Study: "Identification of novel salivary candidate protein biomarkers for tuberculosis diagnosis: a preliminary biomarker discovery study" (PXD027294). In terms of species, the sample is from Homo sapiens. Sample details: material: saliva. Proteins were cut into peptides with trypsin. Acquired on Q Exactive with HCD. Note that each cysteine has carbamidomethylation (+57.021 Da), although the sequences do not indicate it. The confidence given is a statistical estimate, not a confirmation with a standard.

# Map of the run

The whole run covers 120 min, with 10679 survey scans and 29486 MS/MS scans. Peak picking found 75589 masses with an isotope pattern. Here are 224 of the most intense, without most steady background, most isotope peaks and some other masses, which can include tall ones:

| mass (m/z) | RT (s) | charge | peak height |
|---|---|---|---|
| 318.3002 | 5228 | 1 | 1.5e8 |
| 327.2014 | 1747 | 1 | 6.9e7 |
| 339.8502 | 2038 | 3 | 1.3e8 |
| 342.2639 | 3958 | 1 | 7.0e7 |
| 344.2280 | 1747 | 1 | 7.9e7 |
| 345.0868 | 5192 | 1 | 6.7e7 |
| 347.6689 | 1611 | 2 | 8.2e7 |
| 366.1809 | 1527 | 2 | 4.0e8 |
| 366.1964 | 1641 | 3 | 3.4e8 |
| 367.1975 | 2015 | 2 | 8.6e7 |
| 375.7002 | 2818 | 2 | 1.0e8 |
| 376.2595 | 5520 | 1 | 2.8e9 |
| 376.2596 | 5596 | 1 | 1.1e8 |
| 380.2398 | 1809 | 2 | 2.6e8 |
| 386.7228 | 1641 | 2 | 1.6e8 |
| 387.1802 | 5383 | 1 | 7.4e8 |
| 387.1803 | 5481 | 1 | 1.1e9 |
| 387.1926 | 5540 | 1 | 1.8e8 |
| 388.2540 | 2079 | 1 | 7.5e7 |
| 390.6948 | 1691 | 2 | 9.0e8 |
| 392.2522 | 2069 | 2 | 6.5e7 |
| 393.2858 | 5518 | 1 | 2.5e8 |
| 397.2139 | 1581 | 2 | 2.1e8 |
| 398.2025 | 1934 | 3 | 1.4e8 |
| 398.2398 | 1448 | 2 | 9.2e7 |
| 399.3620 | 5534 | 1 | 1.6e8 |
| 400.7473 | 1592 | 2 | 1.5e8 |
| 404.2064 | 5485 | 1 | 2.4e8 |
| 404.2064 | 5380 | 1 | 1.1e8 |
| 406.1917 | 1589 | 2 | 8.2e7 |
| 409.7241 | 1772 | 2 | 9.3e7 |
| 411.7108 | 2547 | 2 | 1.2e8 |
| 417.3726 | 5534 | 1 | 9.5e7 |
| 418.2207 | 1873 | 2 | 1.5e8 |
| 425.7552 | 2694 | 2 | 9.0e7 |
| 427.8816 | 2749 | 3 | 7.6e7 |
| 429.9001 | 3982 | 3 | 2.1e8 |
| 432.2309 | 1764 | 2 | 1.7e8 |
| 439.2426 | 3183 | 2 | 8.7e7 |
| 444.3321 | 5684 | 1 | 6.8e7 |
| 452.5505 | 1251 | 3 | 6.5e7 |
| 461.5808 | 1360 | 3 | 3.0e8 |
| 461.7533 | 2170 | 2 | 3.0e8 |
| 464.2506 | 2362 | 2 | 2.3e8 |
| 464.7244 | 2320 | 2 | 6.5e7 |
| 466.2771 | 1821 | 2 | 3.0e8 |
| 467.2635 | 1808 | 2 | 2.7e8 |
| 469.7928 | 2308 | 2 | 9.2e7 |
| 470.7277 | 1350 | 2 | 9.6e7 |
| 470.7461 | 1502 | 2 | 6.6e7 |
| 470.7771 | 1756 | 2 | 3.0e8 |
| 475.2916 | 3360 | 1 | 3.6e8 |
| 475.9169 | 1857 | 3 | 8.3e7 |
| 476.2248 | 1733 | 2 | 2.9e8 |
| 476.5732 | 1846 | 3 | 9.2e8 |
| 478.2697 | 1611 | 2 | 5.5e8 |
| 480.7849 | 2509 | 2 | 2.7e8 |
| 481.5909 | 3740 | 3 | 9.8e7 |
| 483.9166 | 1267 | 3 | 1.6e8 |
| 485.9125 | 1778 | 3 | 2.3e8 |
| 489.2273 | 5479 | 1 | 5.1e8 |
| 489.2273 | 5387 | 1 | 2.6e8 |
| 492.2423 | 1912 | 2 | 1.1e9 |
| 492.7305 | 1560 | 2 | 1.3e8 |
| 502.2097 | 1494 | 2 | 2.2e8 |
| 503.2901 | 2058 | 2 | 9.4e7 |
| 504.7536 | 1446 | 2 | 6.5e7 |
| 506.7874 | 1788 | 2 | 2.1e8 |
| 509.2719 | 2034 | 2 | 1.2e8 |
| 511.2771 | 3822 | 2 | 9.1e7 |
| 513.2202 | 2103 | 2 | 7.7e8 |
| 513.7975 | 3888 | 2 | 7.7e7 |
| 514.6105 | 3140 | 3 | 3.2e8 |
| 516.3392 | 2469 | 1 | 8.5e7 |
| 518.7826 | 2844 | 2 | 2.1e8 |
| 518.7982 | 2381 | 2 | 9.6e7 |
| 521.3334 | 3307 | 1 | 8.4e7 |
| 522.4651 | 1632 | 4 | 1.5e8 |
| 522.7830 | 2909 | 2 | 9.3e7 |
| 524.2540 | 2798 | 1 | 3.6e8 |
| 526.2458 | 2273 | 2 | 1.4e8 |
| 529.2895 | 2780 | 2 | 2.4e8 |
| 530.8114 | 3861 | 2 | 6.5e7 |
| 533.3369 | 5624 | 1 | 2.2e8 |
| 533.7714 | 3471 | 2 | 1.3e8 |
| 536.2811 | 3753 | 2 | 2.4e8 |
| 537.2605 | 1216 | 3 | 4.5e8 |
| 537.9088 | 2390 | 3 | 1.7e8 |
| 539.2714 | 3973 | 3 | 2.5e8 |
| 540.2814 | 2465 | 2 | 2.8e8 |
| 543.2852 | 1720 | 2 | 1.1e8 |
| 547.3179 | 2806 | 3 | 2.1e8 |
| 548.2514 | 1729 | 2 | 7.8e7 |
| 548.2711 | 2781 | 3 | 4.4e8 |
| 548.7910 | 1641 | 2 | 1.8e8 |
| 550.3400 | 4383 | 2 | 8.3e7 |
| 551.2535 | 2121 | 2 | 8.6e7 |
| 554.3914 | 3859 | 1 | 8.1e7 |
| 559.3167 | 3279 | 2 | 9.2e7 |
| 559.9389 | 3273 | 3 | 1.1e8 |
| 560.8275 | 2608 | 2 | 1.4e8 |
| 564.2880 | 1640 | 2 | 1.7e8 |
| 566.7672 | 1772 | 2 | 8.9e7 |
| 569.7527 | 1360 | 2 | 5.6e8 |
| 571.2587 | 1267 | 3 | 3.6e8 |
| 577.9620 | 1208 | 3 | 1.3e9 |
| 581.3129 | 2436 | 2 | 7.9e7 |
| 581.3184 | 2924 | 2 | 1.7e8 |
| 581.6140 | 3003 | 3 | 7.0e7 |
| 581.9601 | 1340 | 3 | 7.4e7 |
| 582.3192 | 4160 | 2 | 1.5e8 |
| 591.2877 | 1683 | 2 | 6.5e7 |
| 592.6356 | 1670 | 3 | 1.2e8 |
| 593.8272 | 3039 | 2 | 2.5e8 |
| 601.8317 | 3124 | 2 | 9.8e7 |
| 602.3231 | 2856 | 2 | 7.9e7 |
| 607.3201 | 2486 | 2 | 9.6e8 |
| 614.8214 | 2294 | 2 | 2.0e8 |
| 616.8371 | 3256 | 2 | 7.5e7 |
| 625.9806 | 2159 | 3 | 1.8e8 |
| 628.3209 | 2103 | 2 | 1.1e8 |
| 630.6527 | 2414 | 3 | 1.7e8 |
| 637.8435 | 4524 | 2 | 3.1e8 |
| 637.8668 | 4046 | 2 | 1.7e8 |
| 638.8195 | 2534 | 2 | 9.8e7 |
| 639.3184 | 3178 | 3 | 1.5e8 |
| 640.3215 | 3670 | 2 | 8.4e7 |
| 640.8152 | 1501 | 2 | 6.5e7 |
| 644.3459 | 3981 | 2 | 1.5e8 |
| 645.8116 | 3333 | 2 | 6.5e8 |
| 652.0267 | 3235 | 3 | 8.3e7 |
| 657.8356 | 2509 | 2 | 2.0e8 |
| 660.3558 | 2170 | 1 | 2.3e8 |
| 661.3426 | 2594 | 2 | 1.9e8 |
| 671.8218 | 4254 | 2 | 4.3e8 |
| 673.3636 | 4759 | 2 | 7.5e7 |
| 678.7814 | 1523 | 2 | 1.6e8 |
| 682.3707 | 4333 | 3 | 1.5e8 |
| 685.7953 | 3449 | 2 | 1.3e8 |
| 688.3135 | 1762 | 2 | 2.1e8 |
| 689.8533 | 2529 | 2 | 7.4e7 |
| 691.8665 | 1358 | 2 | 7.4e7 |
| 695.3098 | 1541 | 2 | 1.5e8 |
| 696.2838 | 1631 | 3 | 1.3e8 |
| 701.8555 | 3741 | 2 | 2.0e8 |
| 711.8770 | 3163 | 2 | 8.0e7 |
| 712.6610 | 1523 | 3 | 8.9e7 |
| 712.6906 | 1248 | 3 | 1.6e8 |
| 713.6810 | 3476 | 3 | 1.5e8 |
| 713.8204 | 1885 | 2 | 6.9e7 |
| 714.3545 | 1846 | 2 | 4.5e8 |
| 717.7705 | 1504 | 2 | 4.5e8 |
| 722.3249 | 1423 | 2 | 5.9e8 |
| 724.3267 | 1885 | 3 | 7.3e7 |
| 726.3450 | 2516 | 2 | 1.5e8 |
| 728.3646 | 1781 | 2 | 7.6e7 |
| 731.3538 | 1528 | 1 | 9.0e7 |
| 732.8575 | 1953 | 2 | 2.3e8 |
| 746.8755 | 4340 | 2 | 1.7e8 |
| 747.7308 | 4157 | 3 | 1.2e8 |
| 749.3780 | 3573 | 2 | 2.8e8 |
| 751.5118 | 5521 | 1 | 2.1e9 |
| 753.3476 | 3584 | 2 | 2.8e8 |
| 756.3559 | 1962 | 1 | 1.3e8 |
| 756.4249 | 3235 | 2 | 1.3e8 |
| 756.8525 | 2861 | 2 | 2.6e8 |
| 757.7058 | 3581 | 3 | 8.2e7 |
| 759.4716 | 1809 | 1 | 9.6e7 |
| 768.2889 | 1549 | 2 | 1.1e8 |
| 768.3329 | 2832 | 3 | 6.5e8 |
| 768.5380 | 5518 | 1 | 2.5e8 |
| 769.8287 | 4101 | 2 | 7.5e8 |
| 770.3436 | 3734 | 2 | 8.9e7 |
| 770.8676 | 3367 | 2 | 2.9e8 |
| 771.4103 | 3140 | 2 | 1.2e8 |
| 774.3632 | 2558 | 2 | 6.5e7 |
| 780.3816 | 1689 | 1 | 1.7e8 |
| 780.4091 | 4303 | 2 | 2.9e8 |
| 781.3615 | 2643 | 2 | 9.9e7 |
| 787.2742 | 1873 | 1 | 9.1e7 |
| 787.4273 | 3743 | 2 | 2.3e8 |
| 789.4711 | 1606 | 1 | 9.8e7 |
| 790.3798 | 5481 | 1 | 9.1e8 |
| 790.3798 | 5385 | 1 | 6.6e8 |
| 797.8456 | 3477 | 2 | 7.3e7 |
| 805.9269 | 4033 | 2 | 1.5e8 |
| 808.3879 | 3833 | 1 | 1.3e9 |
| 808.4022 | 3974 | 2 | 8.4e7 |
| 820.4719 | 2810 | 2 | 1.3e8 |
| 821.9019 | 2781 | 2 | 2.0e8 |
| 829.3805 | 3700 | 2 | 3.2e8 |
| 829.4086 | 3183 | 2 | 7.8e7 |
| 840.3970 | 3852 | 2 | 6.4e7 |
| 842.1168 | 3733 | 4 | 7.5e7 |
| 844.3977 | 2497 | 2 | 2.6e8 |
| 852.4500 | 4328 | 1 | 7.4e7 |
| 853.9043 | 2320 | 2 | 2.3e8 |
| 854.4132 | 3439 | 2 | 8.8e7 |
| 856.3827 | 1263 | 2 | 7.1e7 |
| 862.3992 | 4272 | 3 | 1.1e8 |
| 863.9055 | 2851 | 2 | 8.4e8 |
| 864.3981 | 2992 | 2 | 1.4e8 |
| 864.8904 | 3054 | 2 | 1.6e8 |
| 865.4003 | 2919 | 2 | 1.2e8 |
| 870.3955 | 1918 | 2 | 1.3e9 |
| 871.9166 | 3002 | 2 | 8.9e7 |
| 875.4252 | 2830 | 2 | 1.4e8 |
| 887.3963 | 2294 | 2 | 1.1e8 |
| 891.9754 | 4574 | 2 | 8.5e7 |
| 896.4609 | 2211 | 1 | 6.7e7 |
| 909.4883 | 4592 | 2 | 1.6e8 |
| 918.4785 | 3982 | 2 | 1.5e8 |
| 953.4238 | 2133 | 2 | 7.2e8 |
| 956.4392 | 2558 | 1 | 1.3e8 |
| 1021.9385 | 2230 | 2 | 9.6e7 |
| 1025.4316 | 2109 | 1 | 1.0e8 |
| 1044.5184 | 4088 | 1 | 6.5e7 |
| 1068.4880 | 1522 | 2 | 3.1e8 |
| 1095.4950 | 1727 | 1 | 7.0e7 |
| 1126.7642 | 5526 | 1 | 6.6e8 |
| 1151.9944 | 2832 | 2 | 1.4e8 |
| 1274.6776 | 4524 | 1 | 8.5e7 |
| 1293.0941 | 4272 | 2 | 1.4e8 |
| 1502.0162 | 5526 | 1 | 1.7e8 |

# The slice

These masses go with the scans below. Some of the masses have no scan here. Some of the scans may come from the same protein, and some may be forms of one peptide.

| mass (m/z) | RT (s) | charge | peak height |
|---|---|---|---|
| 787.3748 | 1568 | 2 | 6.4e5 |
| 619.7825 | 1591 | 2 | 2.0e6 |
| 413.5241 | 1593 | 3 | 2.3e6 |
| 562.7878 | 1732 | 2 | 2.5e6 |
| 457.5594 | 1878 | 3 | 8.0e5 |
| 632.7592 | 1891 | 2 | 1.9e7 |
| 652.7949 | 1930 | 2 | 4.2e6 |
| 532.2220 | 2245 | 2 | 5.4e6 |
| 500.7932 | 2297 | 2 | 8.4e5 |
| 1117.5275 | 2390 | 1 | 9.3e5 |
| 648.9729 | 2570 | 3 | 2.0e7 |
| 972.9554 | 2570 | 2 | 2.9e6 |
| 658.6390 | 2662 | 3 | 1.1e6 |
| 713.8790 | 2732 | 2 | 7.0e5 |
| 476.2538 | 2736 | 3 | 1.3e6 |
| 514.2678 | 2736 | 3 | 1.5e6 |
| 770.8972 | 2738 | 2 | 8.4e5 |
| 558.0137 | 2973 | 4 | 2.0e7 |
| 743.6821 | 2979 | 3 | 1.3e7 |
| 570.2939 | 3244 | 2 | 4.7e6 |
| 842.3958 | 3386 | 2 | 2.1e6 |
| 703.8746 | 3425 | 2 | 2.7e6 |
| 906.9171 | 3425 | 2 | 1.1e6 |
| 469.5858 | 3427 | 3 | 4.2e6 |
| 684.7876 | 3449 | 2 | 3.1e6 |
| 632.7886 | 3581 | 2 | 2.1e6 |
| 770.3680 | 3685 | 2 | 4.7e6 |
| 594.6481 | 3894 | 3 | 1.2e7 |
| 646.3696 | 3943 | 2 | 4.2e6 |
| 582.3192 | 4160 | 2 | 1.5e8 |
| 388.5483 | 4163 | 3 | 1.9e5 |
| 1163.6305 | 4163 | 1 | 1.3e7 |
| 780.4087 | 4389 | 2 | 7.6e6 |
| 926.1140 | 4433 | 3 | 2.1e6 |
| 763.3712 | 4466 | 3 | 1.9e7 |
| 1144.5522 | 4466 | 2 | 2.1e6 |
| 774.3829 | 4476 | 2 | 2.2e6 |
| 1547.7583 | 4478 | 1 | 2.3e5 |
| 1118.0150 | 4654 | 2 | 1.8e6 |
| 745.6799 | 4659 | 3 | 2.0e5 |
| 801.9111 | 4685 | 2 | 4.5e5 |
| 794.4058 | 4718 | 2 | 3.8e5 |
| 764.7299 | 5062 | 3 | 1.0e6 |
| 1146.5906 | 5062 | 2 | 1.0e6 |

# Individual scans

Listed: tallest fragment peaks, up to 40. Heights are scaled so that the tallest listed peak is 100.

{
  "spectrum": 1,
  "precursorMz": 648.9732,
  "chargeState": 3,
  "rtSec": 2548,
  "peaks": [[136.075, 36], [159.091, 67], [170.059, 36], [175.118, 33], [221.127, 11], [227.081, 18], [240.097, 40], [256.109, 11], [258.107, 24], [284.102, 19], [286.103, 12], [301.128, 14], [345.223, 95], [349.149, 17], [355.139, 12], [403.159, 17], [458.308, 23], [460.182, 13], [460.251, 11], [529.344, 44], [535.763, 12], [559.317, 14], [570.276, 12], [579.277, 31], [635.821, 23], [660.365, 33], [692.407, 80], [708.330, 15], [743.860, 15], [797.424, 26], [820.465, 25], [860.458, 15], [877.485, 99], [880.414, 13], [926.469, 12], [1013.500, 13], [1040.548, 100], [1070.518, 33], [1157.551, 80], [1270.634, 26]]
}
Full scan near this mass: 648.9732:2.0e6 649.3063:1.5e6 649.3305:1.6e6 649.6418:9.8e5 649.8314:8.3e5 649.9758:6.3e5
Assignments:
159.091	immonium W
175.118	y1
301.128	b3
345.223	y3
460.251	y4
535.763	y10 2+
559.317	y5
570.276	y11-H2O 2+
579.277	y11 2+
635.821	y12 2+
660.365	y6
743.860	y14 2+
797.424	y7
926.469	y8
1013.500	y9
1070.518	y10
1157.551	y11
1270.634	y12
Shortlist:
* WGGASSEISGSEHTVDGIR (0.99)
Protein: Carbonic anhydrase 6 (CA6, P23280)

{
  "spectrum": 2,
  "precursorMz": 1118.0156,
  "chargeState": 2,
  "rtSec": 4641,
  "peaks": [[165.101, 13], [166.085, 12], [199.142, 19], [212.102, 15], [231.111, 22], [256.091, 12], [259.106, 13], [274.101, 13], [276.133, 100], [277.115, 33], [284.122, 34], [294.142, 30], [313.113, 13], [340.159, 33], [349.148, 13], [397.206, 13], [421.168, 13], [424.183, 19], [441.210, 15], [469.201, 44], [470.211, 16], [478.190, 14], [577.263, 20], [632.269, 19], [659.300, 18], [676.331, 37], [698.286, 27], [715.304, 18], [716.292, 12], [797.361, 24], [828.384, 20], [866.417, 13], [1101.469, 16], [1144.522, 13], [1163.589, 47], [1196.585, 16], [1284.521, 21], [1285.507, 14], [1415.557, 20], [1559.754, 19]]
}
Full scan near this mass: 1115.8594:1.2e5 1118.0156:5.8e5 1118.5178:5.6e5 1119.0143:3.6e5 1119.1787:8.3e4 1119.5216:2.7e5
Assignments:
166.085	y1
199.142	b2
256.091	internal GSE-H2O
274.101	internal GSE
276.133	y2-H2O
277.115	y2-NH3
294.142	y2
340.159	internal PNQ
349.148	internal SNF
397.206	b4-H2O
421.168	internal QEY
424.183	y3-NH3
441.210	y3
469.201	internal PNQE
478.190	internal ESNF
659.300	b6-NH3
676.331	b6
1144.522	b10
Shortlist:
* VVESNFPNQEYTLGSEFQF (0.90)
Protein: Carbonic anhydrase 6 (CA6, P23280)

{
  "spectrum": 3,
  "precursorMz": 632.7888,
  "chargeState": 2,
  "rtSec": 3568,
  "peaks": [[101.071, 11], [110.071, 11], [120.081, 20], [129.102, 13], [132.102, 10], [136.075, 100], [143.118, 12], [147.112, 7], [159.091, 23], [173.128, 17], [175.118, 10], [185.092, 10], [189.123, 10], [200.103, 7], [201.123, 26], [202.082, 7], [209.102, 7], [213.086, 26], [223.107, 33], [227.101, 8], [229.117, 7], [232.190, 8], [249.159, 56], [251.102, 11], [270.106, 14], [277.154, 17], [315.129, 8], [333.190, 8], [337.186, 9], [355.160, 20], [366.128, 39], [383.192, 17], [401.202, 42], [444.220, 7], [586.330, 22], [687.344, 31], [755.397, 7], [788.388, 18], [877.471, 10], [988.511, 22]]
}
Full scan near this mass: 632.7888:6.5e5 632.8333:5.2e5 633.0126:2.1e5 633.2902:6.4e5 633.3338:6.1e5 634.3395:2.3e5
Assignments:
101.071	immonium Q
132.102	y1
136.075	immonium Y
189.123	y2
223.107	a2
251.102	b2
270.106	internal PDG
315.129	internal AQD
366.128	b3
383.192	y4-H2O
401.202	y4
Shortlist:
* SYDIAQDAPDGL (0.80)
Protein: Carbonic anhydrase 6 (CA6, P23280), if the peptide is right

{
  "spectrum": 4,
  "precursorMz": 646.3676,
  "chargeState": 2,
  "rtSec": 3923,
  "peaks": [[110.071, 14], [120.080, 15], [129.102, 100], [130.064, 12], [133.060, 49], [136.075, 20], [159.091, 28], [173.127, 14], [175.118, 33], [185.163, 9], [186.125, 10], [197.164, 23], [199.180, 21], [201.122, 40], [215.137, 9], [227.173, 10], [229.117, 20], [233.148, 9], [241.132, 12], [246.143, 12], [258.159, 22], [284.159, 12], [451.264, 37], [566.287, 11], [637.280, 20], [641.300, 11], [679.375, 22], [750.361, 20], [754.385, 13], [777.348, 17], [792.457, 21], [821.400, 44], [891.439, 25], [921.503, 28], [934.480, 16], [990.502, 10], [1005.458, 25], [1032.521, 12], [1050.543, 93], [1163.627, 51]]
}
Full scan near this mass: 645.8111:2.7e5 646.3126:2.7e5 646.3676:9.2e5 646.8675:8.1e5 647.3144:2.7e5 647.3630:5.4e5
Assignments:
136.075	immonium Y
175.118	y1
451.264	y3
566.287	y4
679.375	y5
792.457	y6
921.503	y7
1050.543	y8
1163.627	y9
Shortlist:
* KIEEILDYLR (0.99)
Protein: Carbonic anhydrase 6 (CA6, P23280)

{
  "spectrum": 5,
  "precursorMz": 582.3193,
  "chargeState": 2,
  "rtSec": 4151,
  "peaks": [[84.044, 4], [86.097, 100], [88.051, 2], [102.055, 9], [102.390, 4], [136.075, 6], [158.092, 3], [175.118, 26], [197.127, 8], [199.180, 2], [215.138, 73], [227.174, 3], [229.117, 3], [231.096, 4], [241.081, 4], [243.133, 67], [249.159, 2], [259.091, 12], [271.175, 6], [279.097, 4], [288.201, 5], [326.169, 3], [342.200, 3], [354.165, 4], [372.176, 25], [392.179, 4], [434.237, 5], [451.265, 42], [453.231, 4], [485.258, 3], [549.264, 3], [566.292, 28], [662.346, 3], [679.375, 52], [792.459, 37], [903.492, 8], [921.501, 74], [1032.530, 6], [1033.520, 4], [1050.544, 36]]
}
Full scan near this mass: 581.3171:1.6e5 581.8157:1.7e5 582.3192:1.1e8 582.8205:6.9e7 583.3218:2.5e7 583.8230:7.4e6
Compared with scan 4, this peptide measures about 128.10 Da lighter. The peaks in common include that scan's y1, y3, y4, y5, y6, y7 and y8.
Assignments:
84.044	immonium E-H2O
86.097	immonium L/I
102.055	immonium E
136.075	immonium Y
158.092	y1-NH3
175.118	y1
199.180	internal IL-CO
215.138	a2
227.174	internal IL
229.117	internal LD
231.096	internal EE-CO
241.081	internal EE-H2O
243.133	b2
259.091	internal EE
271.175	y2-NH3
279.097	internal DY
288.201	y2
342.200	internal ILD
354.165	b3-H2O
372.176	b3
392.179	internal LDY
434.237	y3-NH3
451.265	y3
485.258	b4
549.264	y4-NH3
566.292	y4
662.346	y5-NH3
679.375	y5
792.459	y6
903.492	y7-H2O
921.501	y7
1032.530	y8-H2O
1033.520	y8-NH3
1050.544	y8
Shortlist:
* IEEILDYLR (0.99)
Protein: Carbonic anhydrase 6 (CA6, P23280)

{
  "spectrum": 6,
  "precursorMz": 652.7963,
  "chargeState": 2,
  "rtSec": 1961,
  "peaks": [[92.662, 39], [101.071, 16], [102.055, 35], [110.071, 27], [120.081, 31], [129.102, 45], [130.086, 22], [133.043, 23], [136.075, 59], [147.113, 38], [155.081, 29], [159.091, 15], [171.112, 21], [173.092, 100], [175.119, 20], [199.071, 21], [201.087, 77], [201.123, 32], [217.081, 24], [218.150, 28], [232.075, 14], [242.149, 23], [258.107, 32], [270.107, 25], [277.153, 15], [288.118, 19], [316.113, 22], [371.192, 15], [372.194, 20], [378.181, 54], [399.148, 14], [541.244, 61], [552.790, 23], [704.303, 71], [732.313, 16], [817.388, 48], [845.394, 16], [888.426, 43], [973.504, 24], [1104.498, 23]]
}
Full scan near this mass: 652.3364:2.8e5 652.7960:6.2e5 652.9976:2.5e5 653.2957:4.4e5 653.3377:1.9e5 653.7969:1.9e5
Assignments:
102.055	immonium E
129.102	y1-H2O
130.086	y1-NH3
133.043	immonium C(cam)
136.075	immonium Y
147.113	y1
173.092	a2
199.071	internal DT-H2O
201.087	b2
201.123	y2-NH3
217.081	internal DT
218.150	y2
232.075	internal CA
277.153	internal LY
288.118	a3
316.113	b3
378.181	y3
399.148	b4-H2O
541.244	y4
704.303	y5
817.388	y6
888.426	y7
1104.498	y9
Shortlist:
* AEDTALYYCAK (0.99)
Protein: Immunoglobulin heavy variable 3-43D (IGHV3-43D, P0DP04) (or a close relative)

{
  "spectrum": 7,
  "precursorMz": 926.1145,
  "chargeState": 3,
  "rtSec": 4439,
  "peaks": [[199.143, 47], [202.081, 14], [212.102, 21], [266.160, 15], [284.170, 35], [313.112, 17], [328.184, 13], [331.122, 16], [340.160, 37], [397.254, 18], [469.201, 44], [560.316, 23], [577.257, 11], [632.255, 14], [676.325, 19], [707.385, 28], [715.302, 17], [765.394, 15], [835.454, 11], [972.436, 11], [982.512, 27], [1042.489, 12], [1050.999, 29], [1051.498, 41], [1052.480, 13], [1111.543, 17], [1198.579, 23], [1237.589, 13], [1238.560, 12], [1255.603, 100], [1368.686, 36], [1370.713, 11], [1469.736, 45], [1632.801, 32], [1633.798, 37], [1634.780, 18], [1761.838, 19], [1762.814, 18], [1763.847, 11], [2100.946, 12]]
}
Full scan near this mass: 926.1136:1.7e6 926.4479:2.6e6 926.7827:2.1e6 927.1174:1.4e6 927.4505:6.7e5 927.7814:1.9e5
Against scan 2, the neutral mass is about 541.31 Da heavier. Recurring here: that scan's b2 and b6. Shifted by that mass: scan 2's y1 to 707.385 (y5 here), y3 to 982.512 (y7 here).
Assignments:
199.143	b2
202.081	internal SN
212.102	internal PN
266.160	y2-H2O
284.170	y2
313.112	internal ESN-H2O
328.184	b3
331.122	internal ESN
340.160	internal PNQ
397.254	y3
469.201	internal PNQE
560.316	y4
676.325	b6
707.385	y5
982.512	y7
1042.489	y17-NH3 2+
1050.999	y17 2+
1051.498	y17 2+ isotope
1111.543	y8
1198.579	y9
1237.589	y10-H2O
1255.603	y10
1368.686	y11
1469.736	y12
1632.801	y13
1633.798	y13 isotope
1761.838	y14
Shortlist:
* VVESNFPNQEYTLGSEFQFYLHK (0.99)
Protein: Carbonic anhydrase 6 (CA6, P23280)

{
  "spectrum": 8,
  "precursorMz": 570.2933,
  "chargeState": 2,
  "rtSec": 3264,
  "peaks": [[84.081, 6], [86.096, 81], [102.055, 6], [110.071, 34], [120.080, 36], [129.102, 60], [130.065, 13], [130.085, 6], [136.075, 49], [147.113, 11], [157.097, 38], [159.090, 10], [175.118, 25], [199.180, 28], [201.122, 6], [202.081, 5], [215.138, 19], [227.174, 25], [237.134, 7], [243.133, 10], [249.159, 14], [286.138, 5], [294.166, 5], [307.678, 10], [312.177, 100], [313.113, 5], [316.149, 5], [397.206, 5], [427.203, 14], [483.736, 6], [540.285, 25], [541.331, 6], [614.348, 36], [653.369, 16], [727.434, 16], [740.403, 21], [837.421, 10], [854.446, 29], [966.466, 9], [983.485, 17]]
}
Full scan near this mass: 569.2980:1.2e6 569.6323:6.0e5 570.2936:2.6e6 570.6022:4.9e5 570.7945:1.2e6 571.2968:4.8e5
Assignments:
86.096	immonium L/I
102.055	immonium E
110.071	immonium H
129.102	a1
157.097	b1
175.118	y1
199.180	internal LL-CO
201.122	internal SL
202.081	internal NS
227.174	internal LL
286.138	b2
294.166	y2-H2O
312.177	y2
427.203	y3
483.736	y8-NH3 2+
540.285	y4
653.369	y5
740.403	y6
837.421	y7-NH3
854.446	y7
966.466	y8-NH3
983.485	y8
Shortlist:
* [Carbamyl]-LENSLLDHR (0.90)
Protein: Carbonic anhydrase 6 (CA6, P23280)

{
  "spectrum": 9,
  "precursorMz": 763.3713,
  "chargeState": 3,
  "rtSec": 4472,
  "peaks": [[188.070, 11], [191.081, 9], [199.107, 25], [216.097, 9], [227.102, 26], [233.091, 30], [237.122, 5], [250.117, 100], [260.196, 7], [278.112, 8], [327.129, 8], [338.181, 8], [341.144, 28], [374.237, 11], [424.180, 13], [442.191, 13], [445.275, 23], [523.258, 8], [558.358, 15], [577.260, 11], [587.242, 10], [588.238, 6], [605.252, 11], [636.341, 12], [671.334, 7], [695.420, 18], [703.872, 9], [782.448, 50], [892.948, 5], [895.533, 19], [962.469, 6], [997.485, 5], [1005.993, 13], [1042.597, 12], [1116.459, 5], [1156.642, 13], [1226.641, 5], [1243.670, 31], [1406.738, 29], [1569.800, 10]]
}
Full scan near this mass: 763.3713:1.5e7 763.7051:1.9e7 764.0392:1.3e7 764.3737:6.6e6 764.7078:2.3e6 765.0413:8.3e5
Assignments:
199.107	internal PE-CO
216.097	internal NT
227.102	internal PE
250.117	a2
260.196	y2
278.112	b2
338.181	internal ISH
341.144	internal PEN
374.237	y3
442.191	internal PENT
445.275	y4
558.358	y5
605.252	internal PENTY
695.420	y6
703.872	y12 2+
782.448	y7
892.948	y15 2+
895.533	y8
997.485	y17-NH3 2+
1005.993	y17 2+
1042.597	y9
1156.642	y10
1226.641	y11-NH3
1243.670	y11
1406.738	y12
1569.800	y13
Shortlist:
* NYPENTYYSNFISHLANIK (0.99)
Protein: Carbonic anhydrase 6 (CA6, P23280)

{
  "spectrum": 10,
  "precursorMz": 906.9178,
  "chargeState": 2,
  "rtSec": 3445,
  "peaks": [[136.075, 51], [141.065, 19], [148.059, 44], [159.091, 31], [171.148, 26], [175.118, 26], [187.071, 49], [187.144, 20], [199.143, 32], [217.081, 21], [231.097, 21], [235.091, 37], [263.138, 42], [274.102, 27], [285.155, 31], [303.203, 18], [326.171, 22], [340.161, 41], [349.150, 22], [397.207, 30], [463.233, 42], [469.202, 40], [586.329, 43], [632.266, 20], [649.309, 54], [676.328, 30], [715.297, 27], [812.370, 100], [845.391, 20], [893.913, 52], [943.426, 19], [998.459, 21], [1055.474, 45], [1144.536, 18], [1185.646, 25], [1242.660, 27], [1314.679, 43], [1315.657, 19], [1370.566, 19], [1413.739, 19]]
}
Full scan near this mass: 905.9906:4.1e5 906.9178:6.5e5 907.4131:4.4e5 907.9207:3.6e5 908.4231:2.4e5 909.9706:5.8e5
Relative to scan 2, the neutral mass is about 422.20 Da lighter. Recurring here: scan 2's b2, b6 and b10.
Assignments:
136.075	immonium Y
148.059	y1
171.148	a2
199.143	b2
217.081	y2-H2O
235.091	y2
274.102	y3-H2O
340.161	internal PNQ
349.150	internal SNF
397.207	b4-H2O
469.202	internal PNQE
632.266	internal PNQEY
676.328	b6
998.459	b9-NH3
1144.536	b10
Shortlist:
* VVESNFPNQEYTLGSE (0.90)
Protein: Carbonic anhydrase 6 (CA6, P23280)

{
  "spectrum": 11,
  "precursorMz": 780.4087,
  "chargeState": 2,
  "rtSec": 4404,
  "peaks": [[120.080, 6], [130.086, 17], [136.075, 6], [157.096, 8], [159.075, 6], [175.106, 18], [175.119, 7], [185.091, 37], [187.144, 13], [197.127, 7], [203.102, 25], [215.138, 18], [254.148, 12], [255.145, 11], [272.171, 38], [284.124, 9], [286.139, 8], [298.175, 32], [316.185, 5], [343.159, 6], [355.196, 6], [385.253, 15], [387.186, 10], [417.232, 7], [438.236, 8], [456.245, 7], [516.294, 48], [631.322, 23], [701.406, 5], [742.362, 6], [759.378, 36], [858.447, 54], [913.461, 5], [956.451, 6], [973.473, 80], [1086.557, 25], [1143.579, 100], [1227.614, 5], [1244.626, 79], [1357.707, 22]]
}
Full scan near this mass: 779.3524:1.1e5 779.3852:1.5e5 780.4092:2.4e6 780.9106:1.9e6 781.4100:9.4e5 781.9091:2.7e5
Assignments:
159.075	internal TG
175.106	a2
175.119	y1
185.091	b2-H2O
187.144	internal TL-CO
197.127	internal TL-H2O
203.102	b2
215.138	internal TL
255.145	y2-NH3
272.171	y2
286.139	internal GLD
298.175	b3-H2O
316.185	b3
343.159	internal DVQ
385.253	y3
387.186	internal TGLD
417.232	b4
456.245	b5-H2O
516.294	y4
631.322	y5
759.378	y6
858.447	y7
956.451	y8-NH3
973.473	y8
1086.557	y9
1143.579	y10
1244.626	y11
1357.707	y12
Shortlist:
* TTLTGLDVQDMLPR (0.99)
Protein: Carbonic anhydrase 6 (CA6, P23280)

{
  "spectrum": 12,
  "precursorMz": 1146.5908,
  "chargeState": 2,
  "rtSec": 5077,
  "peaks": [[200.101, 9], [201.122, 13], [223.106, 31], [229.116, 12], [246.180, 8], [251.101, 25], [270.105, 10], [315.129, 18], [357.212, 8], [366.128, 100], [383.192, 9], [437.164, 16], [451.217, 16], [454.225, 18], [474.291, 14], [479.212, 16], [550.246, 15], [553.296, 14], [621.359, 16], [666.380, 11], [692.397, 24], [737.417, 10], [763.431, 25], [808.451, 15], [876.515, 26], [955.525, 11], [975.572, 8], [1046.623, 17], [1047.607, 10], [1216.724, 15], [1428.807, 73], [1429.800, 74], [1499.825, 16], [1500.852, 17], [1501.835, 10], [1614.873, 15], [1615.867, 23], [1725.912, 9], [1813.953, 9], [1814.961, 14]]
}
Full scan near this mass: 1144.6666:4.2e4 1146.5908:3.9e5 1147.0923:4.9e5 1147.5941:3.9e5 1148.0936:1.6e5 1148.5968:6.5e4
Assignments:
200.101	internal AQ
201.122	internal DI-CO
223.106	a2
229.116	internal DI
246.180	y2
251.101	b2
270.105	internal PDG
315.129	internal AQD
357.212	y3-H2O
366.128	b3
383.192	internal PDGL
451.217	a4
454.225	internal PDGLA
474.291	y4
479.212	b4
550.246	b5
553.296	internal PDGLAV
621.359	y5
666.380	y13 2+
692.397	y6
763.431	y7
876.515	y8
955.525	y19-NH3 2+
975.572	y9
1046.623	y10
1216.724	y12
1428.807	y14
1429.800	y14 isotope
1499.825	y15
1614.873	y16
1615.867	y16 isotope
1725.912	y17-NH3
1813.953	y18
1814.961	y18 isotope
Shortlist:
* SYDIAQDAPDGLAVLAAFVEVK (0.99)
Protein: Carbonic anhydrase 6 (CA6, P23280)

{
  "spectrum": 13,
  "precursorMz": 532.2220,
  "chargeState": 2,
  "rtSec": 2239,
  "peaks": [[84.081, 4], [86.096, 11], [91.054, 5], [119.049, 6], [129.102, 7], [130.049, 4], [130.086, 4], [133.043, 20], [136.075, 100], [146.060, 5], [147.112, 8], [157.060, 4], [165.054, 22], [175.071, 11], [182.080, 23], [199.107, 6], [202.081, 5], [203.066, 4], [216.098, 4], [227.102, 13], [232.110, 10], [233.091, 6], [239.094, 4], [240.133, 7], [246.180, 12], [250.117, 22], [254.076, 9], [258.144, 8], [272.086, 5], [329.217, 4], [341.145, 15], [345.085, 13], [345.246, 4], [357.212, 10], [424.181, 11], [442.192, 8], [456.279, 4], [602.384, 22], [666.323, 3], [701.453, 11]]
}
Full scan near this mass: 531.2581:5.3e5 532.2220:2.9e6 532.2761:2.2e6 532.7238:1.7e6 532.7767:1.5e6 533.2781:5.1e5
Assignments:
136.075	immonium Y
182.080	y1
250.117	a2
341.145	internal PEN
442.192	internal PENT
Shortlist:
* NYPENTYY (0.25)
Protein: Carbonic anhydrase 6 (CA6, P23280), if the peptide is right

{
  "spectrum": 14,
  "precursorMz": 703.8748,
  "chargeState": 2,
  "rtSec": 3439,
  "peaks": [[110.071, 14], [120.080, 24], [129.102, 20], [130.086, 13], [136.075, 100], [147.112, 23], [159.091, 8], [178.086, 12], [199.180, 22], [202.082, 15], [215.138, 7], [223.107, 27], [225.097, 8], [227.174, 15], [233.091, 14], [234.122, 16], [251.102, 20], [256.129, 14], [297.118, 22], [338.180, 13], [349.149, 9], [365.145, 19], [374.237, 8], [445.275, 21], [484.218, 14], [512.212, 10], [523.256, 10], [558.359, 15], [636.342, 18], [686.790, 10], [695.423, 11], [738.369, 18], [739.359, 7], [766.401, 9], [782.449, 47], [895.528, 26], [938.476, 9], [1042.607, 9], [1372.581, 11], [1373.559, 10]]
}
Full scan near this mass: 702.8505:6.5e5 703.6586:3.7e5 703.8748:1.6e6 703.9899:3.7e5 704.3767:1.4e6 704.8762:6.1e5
Relative to scan 9, this peptide measures about 881.36 Da lighter. The peaks in common include that scan's y3, y4, y5, y6, y7, y8 and y9.
Assignments:
110.071	immonium H
120.080	immonium F
129.102	y1-H2O
130.086	y1-NH3
136.075	immonium Y
147.112	y1
202.082	internal SN
223.107	a2
225.097	internal SH
233.091	b2-H2O
251.102	b2
338.180	internal ISH
349.149	internal SNF
365.145	b3
374.237	y3
445.275	y4
484.218	a4
512.212	b4
558.359	y5
695.423	y6
782.449	y7
895.528	y8
1042.607	y9
Shortlist:
* YSNFISHLANIK (0.99)
Protein: Carbonic anhydrase 6 (CA6, P23280)

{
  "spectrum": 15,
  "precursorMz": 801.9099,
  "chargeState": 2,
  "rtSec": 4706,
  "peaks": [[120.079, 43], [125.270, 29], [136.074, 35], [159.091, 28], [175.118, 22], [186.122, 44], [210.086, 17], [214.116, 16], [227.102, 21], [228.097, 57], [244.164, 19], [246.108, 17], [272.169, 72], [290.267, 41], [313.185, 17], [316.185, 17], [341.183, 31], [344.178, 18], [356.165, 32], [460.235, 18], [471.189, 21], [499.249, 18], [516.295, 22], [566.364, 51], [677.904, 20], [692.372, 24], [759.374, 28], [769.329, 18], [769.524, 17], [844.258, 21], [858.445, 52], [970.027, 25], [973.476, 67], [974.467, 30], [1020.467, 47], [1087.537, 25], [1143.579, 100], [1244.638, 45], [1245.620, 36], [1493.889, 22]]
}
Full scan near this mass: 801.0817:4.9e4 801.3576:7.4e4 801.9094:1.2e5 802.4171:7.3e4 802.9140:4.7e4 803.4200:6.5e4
Against scan 11, this peptide measures about 43.00 Da heavier. Recurring here: scan 11's y1, y2, y4, y6, y7, y8, y10 and y11. Moved by the same mass: that scan's b2 to 246.108, b4 to 460.235.
Assignments:
175.118	y1
228.097	b2-H2O
246.108	b2
272.169	y2
316.185	internal TLT
341.183	b3-H2O
460.235	b4
499.249	b5-H2O
516.295	y4
759.374	y6
858.445	y7
973.476	y8
1087.537	b10
1143.579	y10
1244.638	y11
Shortlist:
* [Carbamyl]-TTLTGLDVQDMLPR (0.85)
Protein: Carbonic anhydrase 6 (CA6, P23280)

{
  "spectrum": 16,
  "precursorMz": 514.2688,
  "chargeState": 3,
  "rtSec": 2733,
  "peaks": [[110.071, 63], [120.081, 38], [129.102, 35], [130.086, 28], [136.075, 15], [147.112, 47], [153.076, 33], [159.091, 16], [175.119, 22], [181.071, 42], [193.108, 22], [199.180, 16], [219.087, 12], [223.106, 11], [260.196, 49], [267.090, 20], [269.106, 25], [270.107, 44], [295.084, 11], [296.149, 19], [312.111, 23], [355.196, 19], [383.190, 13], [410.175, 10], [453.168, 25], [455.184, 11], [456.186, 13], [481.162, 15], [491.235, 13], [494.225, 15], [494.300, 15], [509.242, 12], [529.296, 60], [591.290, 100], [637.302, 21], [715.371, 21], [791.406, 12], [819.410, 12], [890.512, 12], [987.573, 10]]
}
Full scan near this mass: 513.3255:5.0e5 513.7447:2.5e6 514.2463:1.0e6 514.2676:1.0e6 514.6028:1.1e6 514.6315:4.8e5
Assignments:
110.071	immonium H
175.119	y1
296.149	y5 2+
410.175	b4
491.235	b5-H2O
509.242	b5
591.290	y5
637.302	b6
791.406	y7
819.410	b8-H2O
Shortlist:
* NGHTVQISLPSTMR (0.90)
Protein: Carbonic anhydrase 6 (CA6, P23280)

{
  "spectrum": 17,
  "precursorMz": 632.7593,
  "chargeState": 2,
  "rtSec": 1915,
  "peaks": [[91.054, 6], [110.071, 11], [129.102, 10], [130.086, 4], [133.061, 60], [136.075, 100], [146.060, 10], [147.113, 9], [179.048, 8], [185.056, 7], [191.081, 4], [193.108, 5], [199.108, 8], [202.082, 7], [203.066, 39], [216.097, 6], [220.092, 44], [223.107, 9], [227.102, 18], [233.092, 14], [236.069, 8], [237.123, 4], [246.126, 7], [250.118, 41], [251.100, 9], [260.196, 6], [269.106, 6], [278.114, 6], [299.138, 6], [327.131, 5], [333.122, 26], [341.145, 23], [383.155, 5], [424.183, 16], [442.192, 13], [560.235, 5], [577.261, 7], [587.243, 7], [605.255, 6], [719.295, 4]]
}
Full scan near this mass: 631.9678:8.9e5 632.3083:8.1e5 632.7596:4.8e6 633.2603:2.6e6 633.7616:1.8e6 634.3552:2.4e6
Assignments:
133.061	y1
136.075	immonium Y
199.108	internal PE-CO
202.082	y2-H2O
203.066	y2-NH3
216.097	internal NT
220.092	y2
223.107	internal YS-CO
227.102	internal PE
233.092	internal YS-H2O
250.118	a2
251.100	internal YS
278.114	b2
299.138	internal YY-CO
327.131	internal YY
341.145	internal PEN
383.155	y3
442.192	internal PENT
605.255	internal PENTY
719.295	b6
Shortlist:
* NYPENTYYSN (0.98)
Protein: Carbonic anhydrase 6 (CA6, P23280)

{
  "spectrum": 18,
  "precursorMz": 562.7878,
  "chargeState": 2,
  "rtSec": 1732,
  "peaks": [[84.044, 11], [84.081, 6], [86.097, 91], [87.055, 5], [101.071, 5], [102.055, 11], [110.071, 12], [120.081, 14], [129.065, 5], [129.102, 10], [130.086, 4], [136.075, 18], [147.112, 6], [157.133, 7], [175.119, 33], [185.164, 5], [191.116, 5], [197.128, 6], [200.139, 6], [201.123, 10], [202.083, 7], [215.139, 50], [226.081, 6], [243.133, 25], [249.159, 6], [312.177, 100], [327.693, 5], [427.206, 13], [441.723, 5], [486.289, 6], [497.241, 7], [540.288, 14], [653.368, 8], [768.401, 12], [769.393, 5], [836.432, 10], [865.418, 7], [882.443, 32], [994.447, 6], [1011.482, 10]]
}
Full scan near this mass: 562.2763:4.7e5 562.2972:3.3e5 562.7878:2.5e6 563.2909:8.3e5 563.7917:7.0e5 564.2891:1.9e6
Relative to scan 8, this peptide measures about 15.01 Da lighter. The peaks in common include scan 8's y1, y2, y3, y4 and y5.
Assignments:
84.044	immonium E-H2O
86.097	immonium L/I
87.055	immonium N
102.055	immonium E
110.071	immonium H
175.119	y1
215.139	a2
243.133	b2
312.177	y2
427.206	y3
441.723	y7 2+
497.241	y8-H2O 2+
540.288	y4
653.368	y5
768.401	y6
865.418	y7-NH3
882.443	y7
994.447	y8-NH3
1011.482	y8
Shortlist:
* LENS[Formyl]LLDHR (0.90)
Protein: Carbonic anhydrase 6 (CA6, P23280)

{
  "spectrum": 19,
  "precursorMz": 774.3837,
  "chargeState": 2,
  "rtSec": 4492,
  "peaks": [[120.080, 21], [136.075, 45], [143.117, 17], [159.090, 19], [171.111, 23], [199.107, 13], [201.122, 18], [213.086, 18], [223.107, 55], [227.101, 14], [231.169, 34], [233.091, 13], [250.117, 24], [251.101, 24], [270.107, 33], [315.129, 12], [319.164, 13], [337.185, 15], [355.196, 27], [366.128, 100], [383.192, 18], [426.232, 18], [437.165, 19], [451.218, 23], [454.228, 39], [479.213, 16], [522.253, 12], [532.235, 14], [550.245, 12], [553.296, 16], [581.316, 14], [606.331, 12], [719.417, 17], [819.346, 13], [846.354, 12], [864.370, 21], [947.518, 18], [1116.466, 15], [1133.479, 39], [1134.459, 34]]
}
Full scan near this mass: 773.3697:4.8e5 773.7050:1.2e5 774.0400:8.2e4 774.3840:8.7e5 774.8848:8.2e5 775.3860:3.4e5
Compared with scan 12, the neutral mass is about 744.41 Da lighter. Shared peaks include scan 12's b2, b3, b4 and b5.
Assignments:
136.075	immonium Y
143.117	internal GL-CO
171.111	internal GL
213.086	internal PD
223.107	a2
231.169	y2
233.091	b2-H2O
251.101	b2
270.107	internal PDG
315.129	internal AQD
366.128	b3
383.192	internal PDGL
451.218	a4
454.228	internal PDGLA
479.213	b4
522.253	a5
532.235	b5-H2O
550.245	b5
553.296	internal PDGLAV
846.354	b8-H2O
864.370	b8
1133.479	b11
Shortlist:
* SYDIAQDAPDGLAVL (0.99)
Protein: Carbonic anhydrase 6 (CA6, P23280)

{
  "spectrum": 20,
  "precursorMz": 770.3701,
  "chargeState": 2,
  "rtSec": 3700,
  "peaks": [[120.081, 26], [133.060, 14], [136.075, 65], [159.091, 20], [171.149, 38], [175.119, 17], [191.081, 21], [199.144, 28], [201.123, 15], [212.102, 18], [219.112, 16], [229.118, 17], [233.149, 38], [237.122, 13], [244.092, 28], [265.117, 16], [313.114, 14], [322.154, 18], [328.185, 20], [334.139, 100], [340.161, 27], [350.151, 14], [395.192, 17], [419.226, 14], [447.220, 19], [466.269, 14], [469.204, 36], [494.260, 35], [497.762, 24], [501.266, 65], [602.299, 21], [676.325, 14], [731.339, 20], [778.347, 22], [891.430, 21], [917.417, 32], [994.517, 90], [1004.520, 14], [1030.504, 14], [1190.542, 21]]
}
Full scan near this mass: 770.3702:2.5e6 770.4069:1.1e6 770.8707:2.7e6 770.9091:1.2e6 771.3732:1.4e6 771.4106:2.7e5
Against scan 7, this peptide measures about 1236.60 Da lighter. Recurring here: scan 7's b2, b3 and b6.
Assignments:
120.081	immonium F
136.075	immonium Y
171.149	a2
199.144	b2
233.149	y2
328.185	b3
340.161	internal PNQ
469.204	internal PNQE
676.325	b6
Shortlist:
* VVESNFPNQEYTL (0.65)
Protein: Carbonic anhydrase 6 (CA6, P23280), if the peptide is right

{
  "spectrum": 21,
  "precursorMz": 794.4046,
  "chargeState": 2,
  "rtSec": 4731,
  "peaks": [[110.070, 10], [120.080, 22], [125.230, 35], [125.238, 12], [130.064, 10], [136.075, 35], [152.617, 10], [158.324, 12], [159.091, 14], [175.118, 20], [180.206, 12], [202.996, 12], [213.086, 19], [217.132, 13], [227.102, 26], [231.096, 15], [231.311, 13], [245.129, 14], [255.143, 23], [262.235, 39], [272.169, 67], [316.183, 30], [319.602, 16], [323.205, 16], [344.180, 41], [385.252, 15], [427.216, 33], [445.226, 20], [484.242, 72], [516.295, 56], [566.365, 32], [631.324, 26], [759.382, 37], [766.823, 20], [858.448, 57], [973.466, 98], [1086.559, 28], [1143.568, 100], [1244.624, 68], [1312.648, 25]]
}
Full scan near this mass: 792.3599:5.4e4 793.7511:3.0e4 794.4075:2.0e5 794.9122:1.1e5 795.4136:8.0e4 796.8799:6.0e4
Against scan 11, the neutral mass is about 27.99 Da heavier. Recurring here: that scan's y4, y5, y6, y7, y8, y9, y10 and y11. Moved by the same mass: that scan's b2 to 231.096, b3 to 344.180, b4 to 445.226.
Assignments:
175.118	y1
213.086	b2-H2O
231.096	b2
245.129	internal ML
255.143	y2-NH3
272.169	y2
316.183	a3
344.180	b3
385.252	y3
427.216	b4-H2O
445.226	b4
484.242	b5-H2O
516.295	y4
631.324	y5
759.382	y6
858.448	y7
973.466	y8
1086.559	y9
1143.568	y10
1244.624	y11
Shortlist:
* [Formyl]-TTLTGLDVQDMLPR (0.60)
* T[Formyl]TLTGLDVQDMLPR (0.15)
* TT[Formyl]LTGLDVQDMLPR (0.15)
Protein: Carbonic anhydrase 6 (CA6, P23280)

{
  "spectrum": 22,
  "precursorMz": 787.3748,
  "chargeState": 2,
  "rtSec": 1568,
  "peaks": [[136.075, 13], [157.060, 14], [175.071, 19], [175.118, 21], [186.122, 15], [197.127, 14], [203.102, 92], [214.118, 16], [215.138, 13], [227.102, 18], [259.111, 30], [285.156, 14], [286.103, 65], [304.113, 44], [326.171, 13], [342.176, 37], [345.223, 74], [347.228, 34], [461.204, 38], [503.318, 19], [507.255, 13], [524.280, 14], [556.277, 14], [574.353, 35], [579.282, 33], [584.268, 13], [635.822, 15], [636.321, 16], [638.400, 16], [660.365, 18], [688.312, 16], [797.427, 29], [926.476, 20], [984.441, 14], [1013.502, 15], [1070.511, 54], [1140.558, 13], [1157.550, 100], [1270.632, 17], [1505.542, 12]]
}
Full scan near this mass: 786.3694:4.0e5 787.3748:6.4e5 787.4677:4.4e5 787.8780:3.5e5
Against scan 1, the neutral mass is about 371.16 Da lighter. The peaks in common include scan 1's y7, y8, y9, y10, y11, y11 2+, y12 and y12 2+.
Assignments:
157.060	b2-H2O
175.071	b2
175.118	y1
286.103	b3-H2O
304.113	b3
345.223	y3
507.255	y9 2+
579.282	y11 2+
635.822	y12 2+
636.321	y12 2+ isotope
660.365	y6
797.427	y7
926.476	y8
1013.502	y9
1070.511	y10
1157.550	y11
1270.632	y12
Shortlist:
* SSEISGSEHTVDGIR (0.99)
Protein: Carbonic anhydrase 6 (CA6, P23280)

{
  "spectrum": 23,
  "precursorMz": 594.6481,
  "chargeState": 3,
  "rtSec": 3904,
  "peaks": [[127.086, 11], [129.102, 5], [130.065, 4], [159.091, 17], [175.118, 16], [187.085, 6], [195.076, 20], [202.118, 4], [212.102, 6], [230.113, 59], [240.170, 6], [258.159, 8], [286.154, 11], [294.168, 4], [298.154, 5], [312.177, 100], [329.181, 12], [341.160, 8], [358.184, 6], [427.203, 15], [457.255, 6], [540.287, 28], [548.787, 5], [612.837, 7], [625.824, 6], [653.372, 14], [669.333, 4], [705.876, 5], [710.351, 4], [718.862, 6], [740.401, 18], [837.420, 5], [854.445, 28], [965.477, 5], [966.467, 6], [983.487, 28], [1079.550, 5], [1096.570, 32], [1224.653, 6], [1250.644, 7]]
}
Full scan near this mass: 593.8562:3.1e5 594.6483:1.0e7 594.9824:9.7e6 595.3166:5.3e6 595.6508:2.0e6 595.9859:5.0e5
Assignments: none
Shortlist: unknown

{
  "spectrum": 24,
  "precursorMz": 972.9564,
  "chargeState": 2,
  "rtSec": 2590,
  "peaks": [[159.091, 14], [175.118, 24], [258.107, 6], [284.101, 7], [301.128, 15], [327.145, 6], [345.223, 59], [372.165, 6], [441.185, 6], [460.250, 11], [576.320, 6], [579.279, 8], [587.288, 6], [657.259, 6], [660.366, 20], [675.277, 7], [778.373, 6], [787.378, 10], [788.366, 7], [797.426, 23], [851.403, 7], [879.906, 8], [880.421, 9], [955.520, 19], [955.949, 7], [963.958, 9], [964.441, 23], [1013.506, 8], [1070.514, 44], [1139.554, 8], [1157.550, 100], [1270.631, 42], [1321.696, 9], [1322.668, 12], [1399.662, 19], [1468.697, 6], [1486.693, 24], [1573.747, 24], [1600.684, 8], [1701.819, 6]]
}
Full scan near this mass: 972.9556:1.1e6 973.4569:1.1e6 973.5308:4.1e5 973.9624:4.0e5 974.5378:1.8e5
Same neutral mass as scan 1, in a different charge state. The peaks in common include scan 1's y4, y6, y7, y9, y10, y11, y11 2+ and y12.
Assignments:
159.091	immonium W
175.118	y1
301.128	b3
345.223	y3
372.165	b4
441.185	b5-H2O
460.250	y4
579.279	y11 2+
657.259	b7-H2O
660.366	y6
675.277	b7
778.373	y15-H2O 2+
787.378	y15 2+
788.366	b8
797.426	y7
851.403	y17 2+
879.906	y18 2+
963.958	prec-H2O 2+
964.441	prec-NH3 2+
1013.506	y9
1070.514	y10
1139.554	y11-H2O
1157.550	y11
1270.631	y12
1399.662	y13
1468.697	y14-H2O
1486.693	y14
1573.747	y15
1600.684	b16
1701.819	y17
Shortlist:
* WGGASSEISGSEHTVDGIR (0.99)
Protein: Carbonic anhydrase 6 (CA6, P23280)

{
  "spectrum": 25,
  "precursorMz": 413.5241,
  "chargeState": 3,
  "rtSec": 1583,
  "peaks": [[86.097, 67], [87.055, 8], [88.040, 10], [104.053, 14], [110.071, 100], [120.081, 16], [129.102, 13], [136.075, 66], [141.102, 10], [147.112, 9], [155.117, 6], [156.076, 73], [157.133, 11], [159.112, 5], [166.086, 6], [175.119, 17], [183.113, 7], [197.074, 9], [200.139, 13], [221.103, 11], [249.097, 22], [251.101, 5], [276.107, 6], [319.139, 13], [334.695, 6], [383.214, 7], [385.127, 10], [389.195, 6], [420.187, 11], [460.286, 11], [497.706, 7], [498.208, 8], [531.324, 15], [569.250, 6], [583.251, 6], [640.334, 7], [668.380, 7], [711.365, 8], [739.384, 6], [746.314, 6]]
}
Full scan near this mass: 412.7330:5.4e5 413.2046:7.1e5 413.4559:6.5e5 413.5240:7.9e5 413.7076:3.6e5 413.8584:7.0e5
Assignments:
86.097	immonium L/I
87.055	a1
110.071	immonium H
136.075	immonium Y
156.076	y1
200.139	a2
319.139	y2
420.187	y3
497.706	y7-NH3 2+
498.208	y7-NH3 2+ isotope
583.251	y4
746.314	y5
Shortlist:
* NLQHYYTYH (0.99)
Protein: Carbonic anhydrase 6 (CA6, P23280)

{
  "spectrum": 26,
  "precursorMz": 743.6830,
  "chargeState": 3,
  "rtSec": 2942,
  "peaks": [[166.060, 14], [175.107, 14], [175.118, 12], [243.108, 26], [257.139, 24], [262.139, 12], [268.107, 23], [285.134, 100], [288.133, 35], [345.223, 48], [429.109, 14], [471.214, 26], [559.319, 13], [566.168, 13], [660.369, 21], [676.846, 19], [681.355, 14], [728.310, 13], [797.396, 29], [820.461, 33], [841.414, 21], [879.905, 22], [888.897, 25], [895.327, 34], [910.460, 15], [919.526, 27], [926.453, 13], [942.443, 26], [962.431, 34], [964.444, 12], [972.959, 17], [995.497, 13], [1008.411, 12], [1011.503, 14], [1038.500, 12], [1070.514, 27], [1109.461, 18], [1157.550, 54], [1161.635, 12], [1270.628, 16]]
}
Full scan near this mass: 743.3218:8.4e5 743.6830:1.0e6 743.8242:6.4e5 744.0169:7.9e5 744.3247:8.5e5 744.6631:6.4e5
Against scan 24, the neutral mass is about 284.13 Da heavier. Shared peaks include scan 24's y1, y3, y6, y10, y11, y12 and y18 2+.
Assignments:
175.118	y1
257.139	a2
285.134	b2
345.223	y3
471.214	b3
559.319	y5
660.369	y6
879.905	y18 2+
926.453	y8
962.431	b19-H2O 2+
964.444	y19-NH3 2+
972.959	y19 2+
995.497	y9-H2O
1070.514	y10
1157.550	y11
1270.628	y12
Shortlist:
* FHWGGASSEISGSEHTVDGIR (0.99)
Protein: Carbonic anhydrase 6 (CA6, P23280)

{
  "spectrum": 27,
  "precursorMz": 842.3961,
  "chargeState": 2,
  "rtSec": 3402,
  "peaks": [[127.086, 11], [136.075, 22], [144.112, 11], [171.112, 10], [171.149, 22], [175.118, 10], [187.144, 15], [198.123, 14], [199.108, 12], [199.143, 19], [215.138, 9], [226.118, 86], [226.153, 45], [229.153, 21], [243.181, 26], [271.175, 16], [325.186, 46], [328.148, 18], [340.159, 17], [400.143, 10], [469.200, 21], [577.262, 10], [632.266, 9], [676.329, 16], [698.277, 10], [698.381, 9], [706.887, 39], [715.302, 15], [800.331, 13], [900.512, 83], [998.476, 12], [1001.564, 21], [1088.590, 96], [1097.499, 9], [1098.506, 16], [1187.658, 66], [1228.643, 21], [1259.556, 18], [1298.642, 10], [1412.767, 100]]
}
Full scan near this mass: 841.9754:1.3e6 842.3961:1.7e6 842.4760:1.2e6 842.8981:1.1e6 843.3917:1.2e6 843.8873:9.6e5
Assignments:
136.075	immonium Y
171.149	a2
199.143	b2
676.329	b6
998.476	b9-NH3
Shortlist:
* VVESNFPNQEYTLGS (0.50)
Protein: Carbonic anhydrase 6 (CA6, P23280), if the peptide is right

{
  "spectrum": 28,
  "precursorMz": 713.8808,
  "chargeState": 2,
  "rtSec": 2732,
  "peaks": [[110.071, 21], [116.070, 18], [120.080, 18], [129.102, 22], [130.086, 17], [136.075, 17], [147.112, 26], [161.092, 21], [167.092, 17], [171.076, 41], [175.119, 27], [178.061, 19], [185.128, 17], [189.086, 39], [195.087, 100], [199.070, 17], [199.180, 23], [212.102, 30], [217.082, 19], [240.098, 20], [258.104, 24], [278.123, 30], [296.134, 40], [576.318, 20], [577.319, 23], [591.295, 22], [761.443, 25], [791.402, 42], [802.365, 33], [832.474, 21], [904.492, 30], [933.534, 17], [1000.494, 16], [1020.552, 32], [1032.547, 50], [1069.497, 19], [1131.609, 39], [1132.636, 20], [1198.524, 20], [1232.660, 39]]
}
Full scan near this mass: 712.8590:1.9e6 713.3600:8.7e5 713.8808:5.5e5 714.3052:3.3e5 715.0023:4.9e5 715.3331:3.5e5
Compared with scan 16, this peptide measures about 114.04 Da lighter. Shared peaks include scan 16's y1, y5 and y7. Moved by the same mass: that scan's b4 to 296.134 (b3 here).
Assignments:
110.071	immonium H
161.092	internal ST-CO
167.092	a2
171.076	internal ST-H2O
175.119	y1
189.086	internal ST
195.087	b2
278.123	b3-H2O
296.134	b3
591.295	y5
791.402	y7
904.492	y8
1020.552	b10
1032.547	y9
1131.609	y10
1232.660	y11
Shortlist:
* GHTVQISLPSTMR (0.90)
Protein: Carbonic anhydrase 6 (CA6, P23280)

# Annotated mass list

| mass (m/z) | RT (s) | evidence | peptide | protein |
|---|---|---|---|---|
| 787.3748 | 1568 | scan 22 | SSEISGSEHTVDGIR | CA6 |
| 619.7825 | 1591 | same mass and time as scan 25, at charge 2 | NLQHYYTYH | CA6 |
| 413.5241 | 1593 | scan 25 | NLQHYYTYH | CA6 |
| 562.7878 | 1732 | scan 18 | LENS[Formyl]LLDHR | CA6 |
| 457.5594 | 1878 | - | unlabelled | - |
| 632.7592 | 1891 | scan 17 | NYPENTYYSN | CA6 |
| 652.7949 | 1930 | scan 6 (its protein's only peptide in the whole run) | AEDTALYYCAK | IGHV3-43D (or a close relative) (rests on one peptide) |
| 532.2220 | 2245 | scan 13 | NYPENTYY (only a guess) | CA6, if the peptide is right |
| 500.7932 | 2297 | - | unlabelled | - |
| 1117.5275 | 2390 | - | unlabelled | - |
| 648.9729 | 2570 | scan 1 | WGGASSEISGSEHTVDGIR | CA6 |
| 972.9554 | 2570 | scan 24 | WGGASSEISGSEHTVDGIR | CA6 |
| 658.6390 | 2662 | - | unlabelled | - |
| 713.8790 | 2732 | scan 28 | GHTVQISLPSTMR | CA6 |
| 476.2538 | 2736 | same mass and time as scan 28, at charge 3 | GHTVQISLPSTMR | CA6 |
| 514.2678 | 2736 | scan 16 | NGHTVQISLPSTMR | CA6 |
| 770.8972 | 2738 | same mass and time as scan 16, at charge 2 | NGHTVQISLPSTMR | CA6 |
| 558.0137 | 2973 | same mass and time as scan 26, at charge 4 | FHWGGASSEISGSEHTVDGIR | CA6 |
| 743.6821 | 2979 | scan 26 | FHWGGASSEISGSEHTVDGIR | CA6 |
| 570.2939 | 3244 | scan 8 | [Carbamyl]-LENSLLDHR | CA6 |
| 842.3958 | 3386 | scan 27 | VVESNFPNQEYTLGS (only a guess) | CA6, if the peptide is right |
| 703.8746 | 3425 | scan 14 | YSNFISHLANIK | CA6 |
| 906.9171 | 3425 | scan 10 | VVESNFPNQEYTLGSE | CA6 |
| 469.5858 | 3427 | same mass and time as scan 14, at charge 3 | YSNFISHLANIK | CA6 |
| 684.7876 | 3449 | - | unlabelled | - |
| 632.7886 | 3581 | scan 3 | SYDIAQDAPDGL (uncertain) | CA6, if the peptide is right |
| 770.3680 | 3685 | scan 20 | VVESNFPNQEYTL (uncertain) | CA6, if the peptide is right |
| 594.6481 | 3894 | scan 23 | unlabelled | - |
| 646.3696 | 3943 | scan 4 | KIEEILDYLR | CA6 |
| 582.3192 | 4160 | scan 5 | IEEILDYLR | CA6 |
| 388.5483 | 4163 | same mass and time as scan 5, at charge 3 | IEEILDYLR | CA6 |
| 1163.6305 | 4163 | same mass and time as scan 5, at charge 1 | IEEILDYLR | CA6 |
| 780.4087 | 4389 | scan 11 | TTLTGLDVQDMLPR | CA6 |
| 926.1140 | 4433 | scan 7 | VVESNFPNQEYTLGSEFQFYLHK | CA6 |
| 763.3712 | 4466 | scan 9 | NYPENTYYSNFISHLANIK | CA6 |
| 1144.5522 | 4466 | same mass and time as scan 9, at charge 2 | NYPENTYYSNFISHLANIK | CA6 |
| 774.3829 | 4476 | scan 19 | SYDIAQDAPDGLAVL | CA6 |
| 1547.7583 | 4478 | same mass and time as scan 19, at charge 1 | SYDIAQDAPDGLAVL | CA6 |
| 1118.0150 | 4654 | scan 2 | VVESNFPNQEYTLGSEFQF | CA6 |
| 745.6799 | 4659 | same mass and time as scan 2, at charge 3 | VVESNFPNQEYTLGSEFQF | CA6 |
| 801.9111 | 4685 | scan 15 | [Carbamyl]-TTLTGLDVQDMLPR | CA6 |
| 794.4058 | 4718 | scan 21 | [Formyl]-TTLTGLDVQDMLPR (site uncertain) | CA6 |
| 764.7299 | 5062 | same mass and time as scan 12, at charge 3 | SYDIAQDAPDGLAVLAAFVEVK | CA6 |
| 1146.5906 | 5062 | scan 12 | SYDIAQDAPDGLAVLAAFVEVK | CA6 |

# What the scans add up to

- Scans 1, 2, 4, 5, 7, 8, 9, 10, 11, 12, 14, 15, 16, 17, 18, 19, 21, 22, 24, 25, 26 and 28: 18 peptides of Carbonic anhydrase 6 (CA6, P23280). These scans cover residues 83-96, 112-132, 148-188, 194-216, 247-255 and 273-304 of its 308 residues. Scans 3, 13, 20 and 27 may belong here too.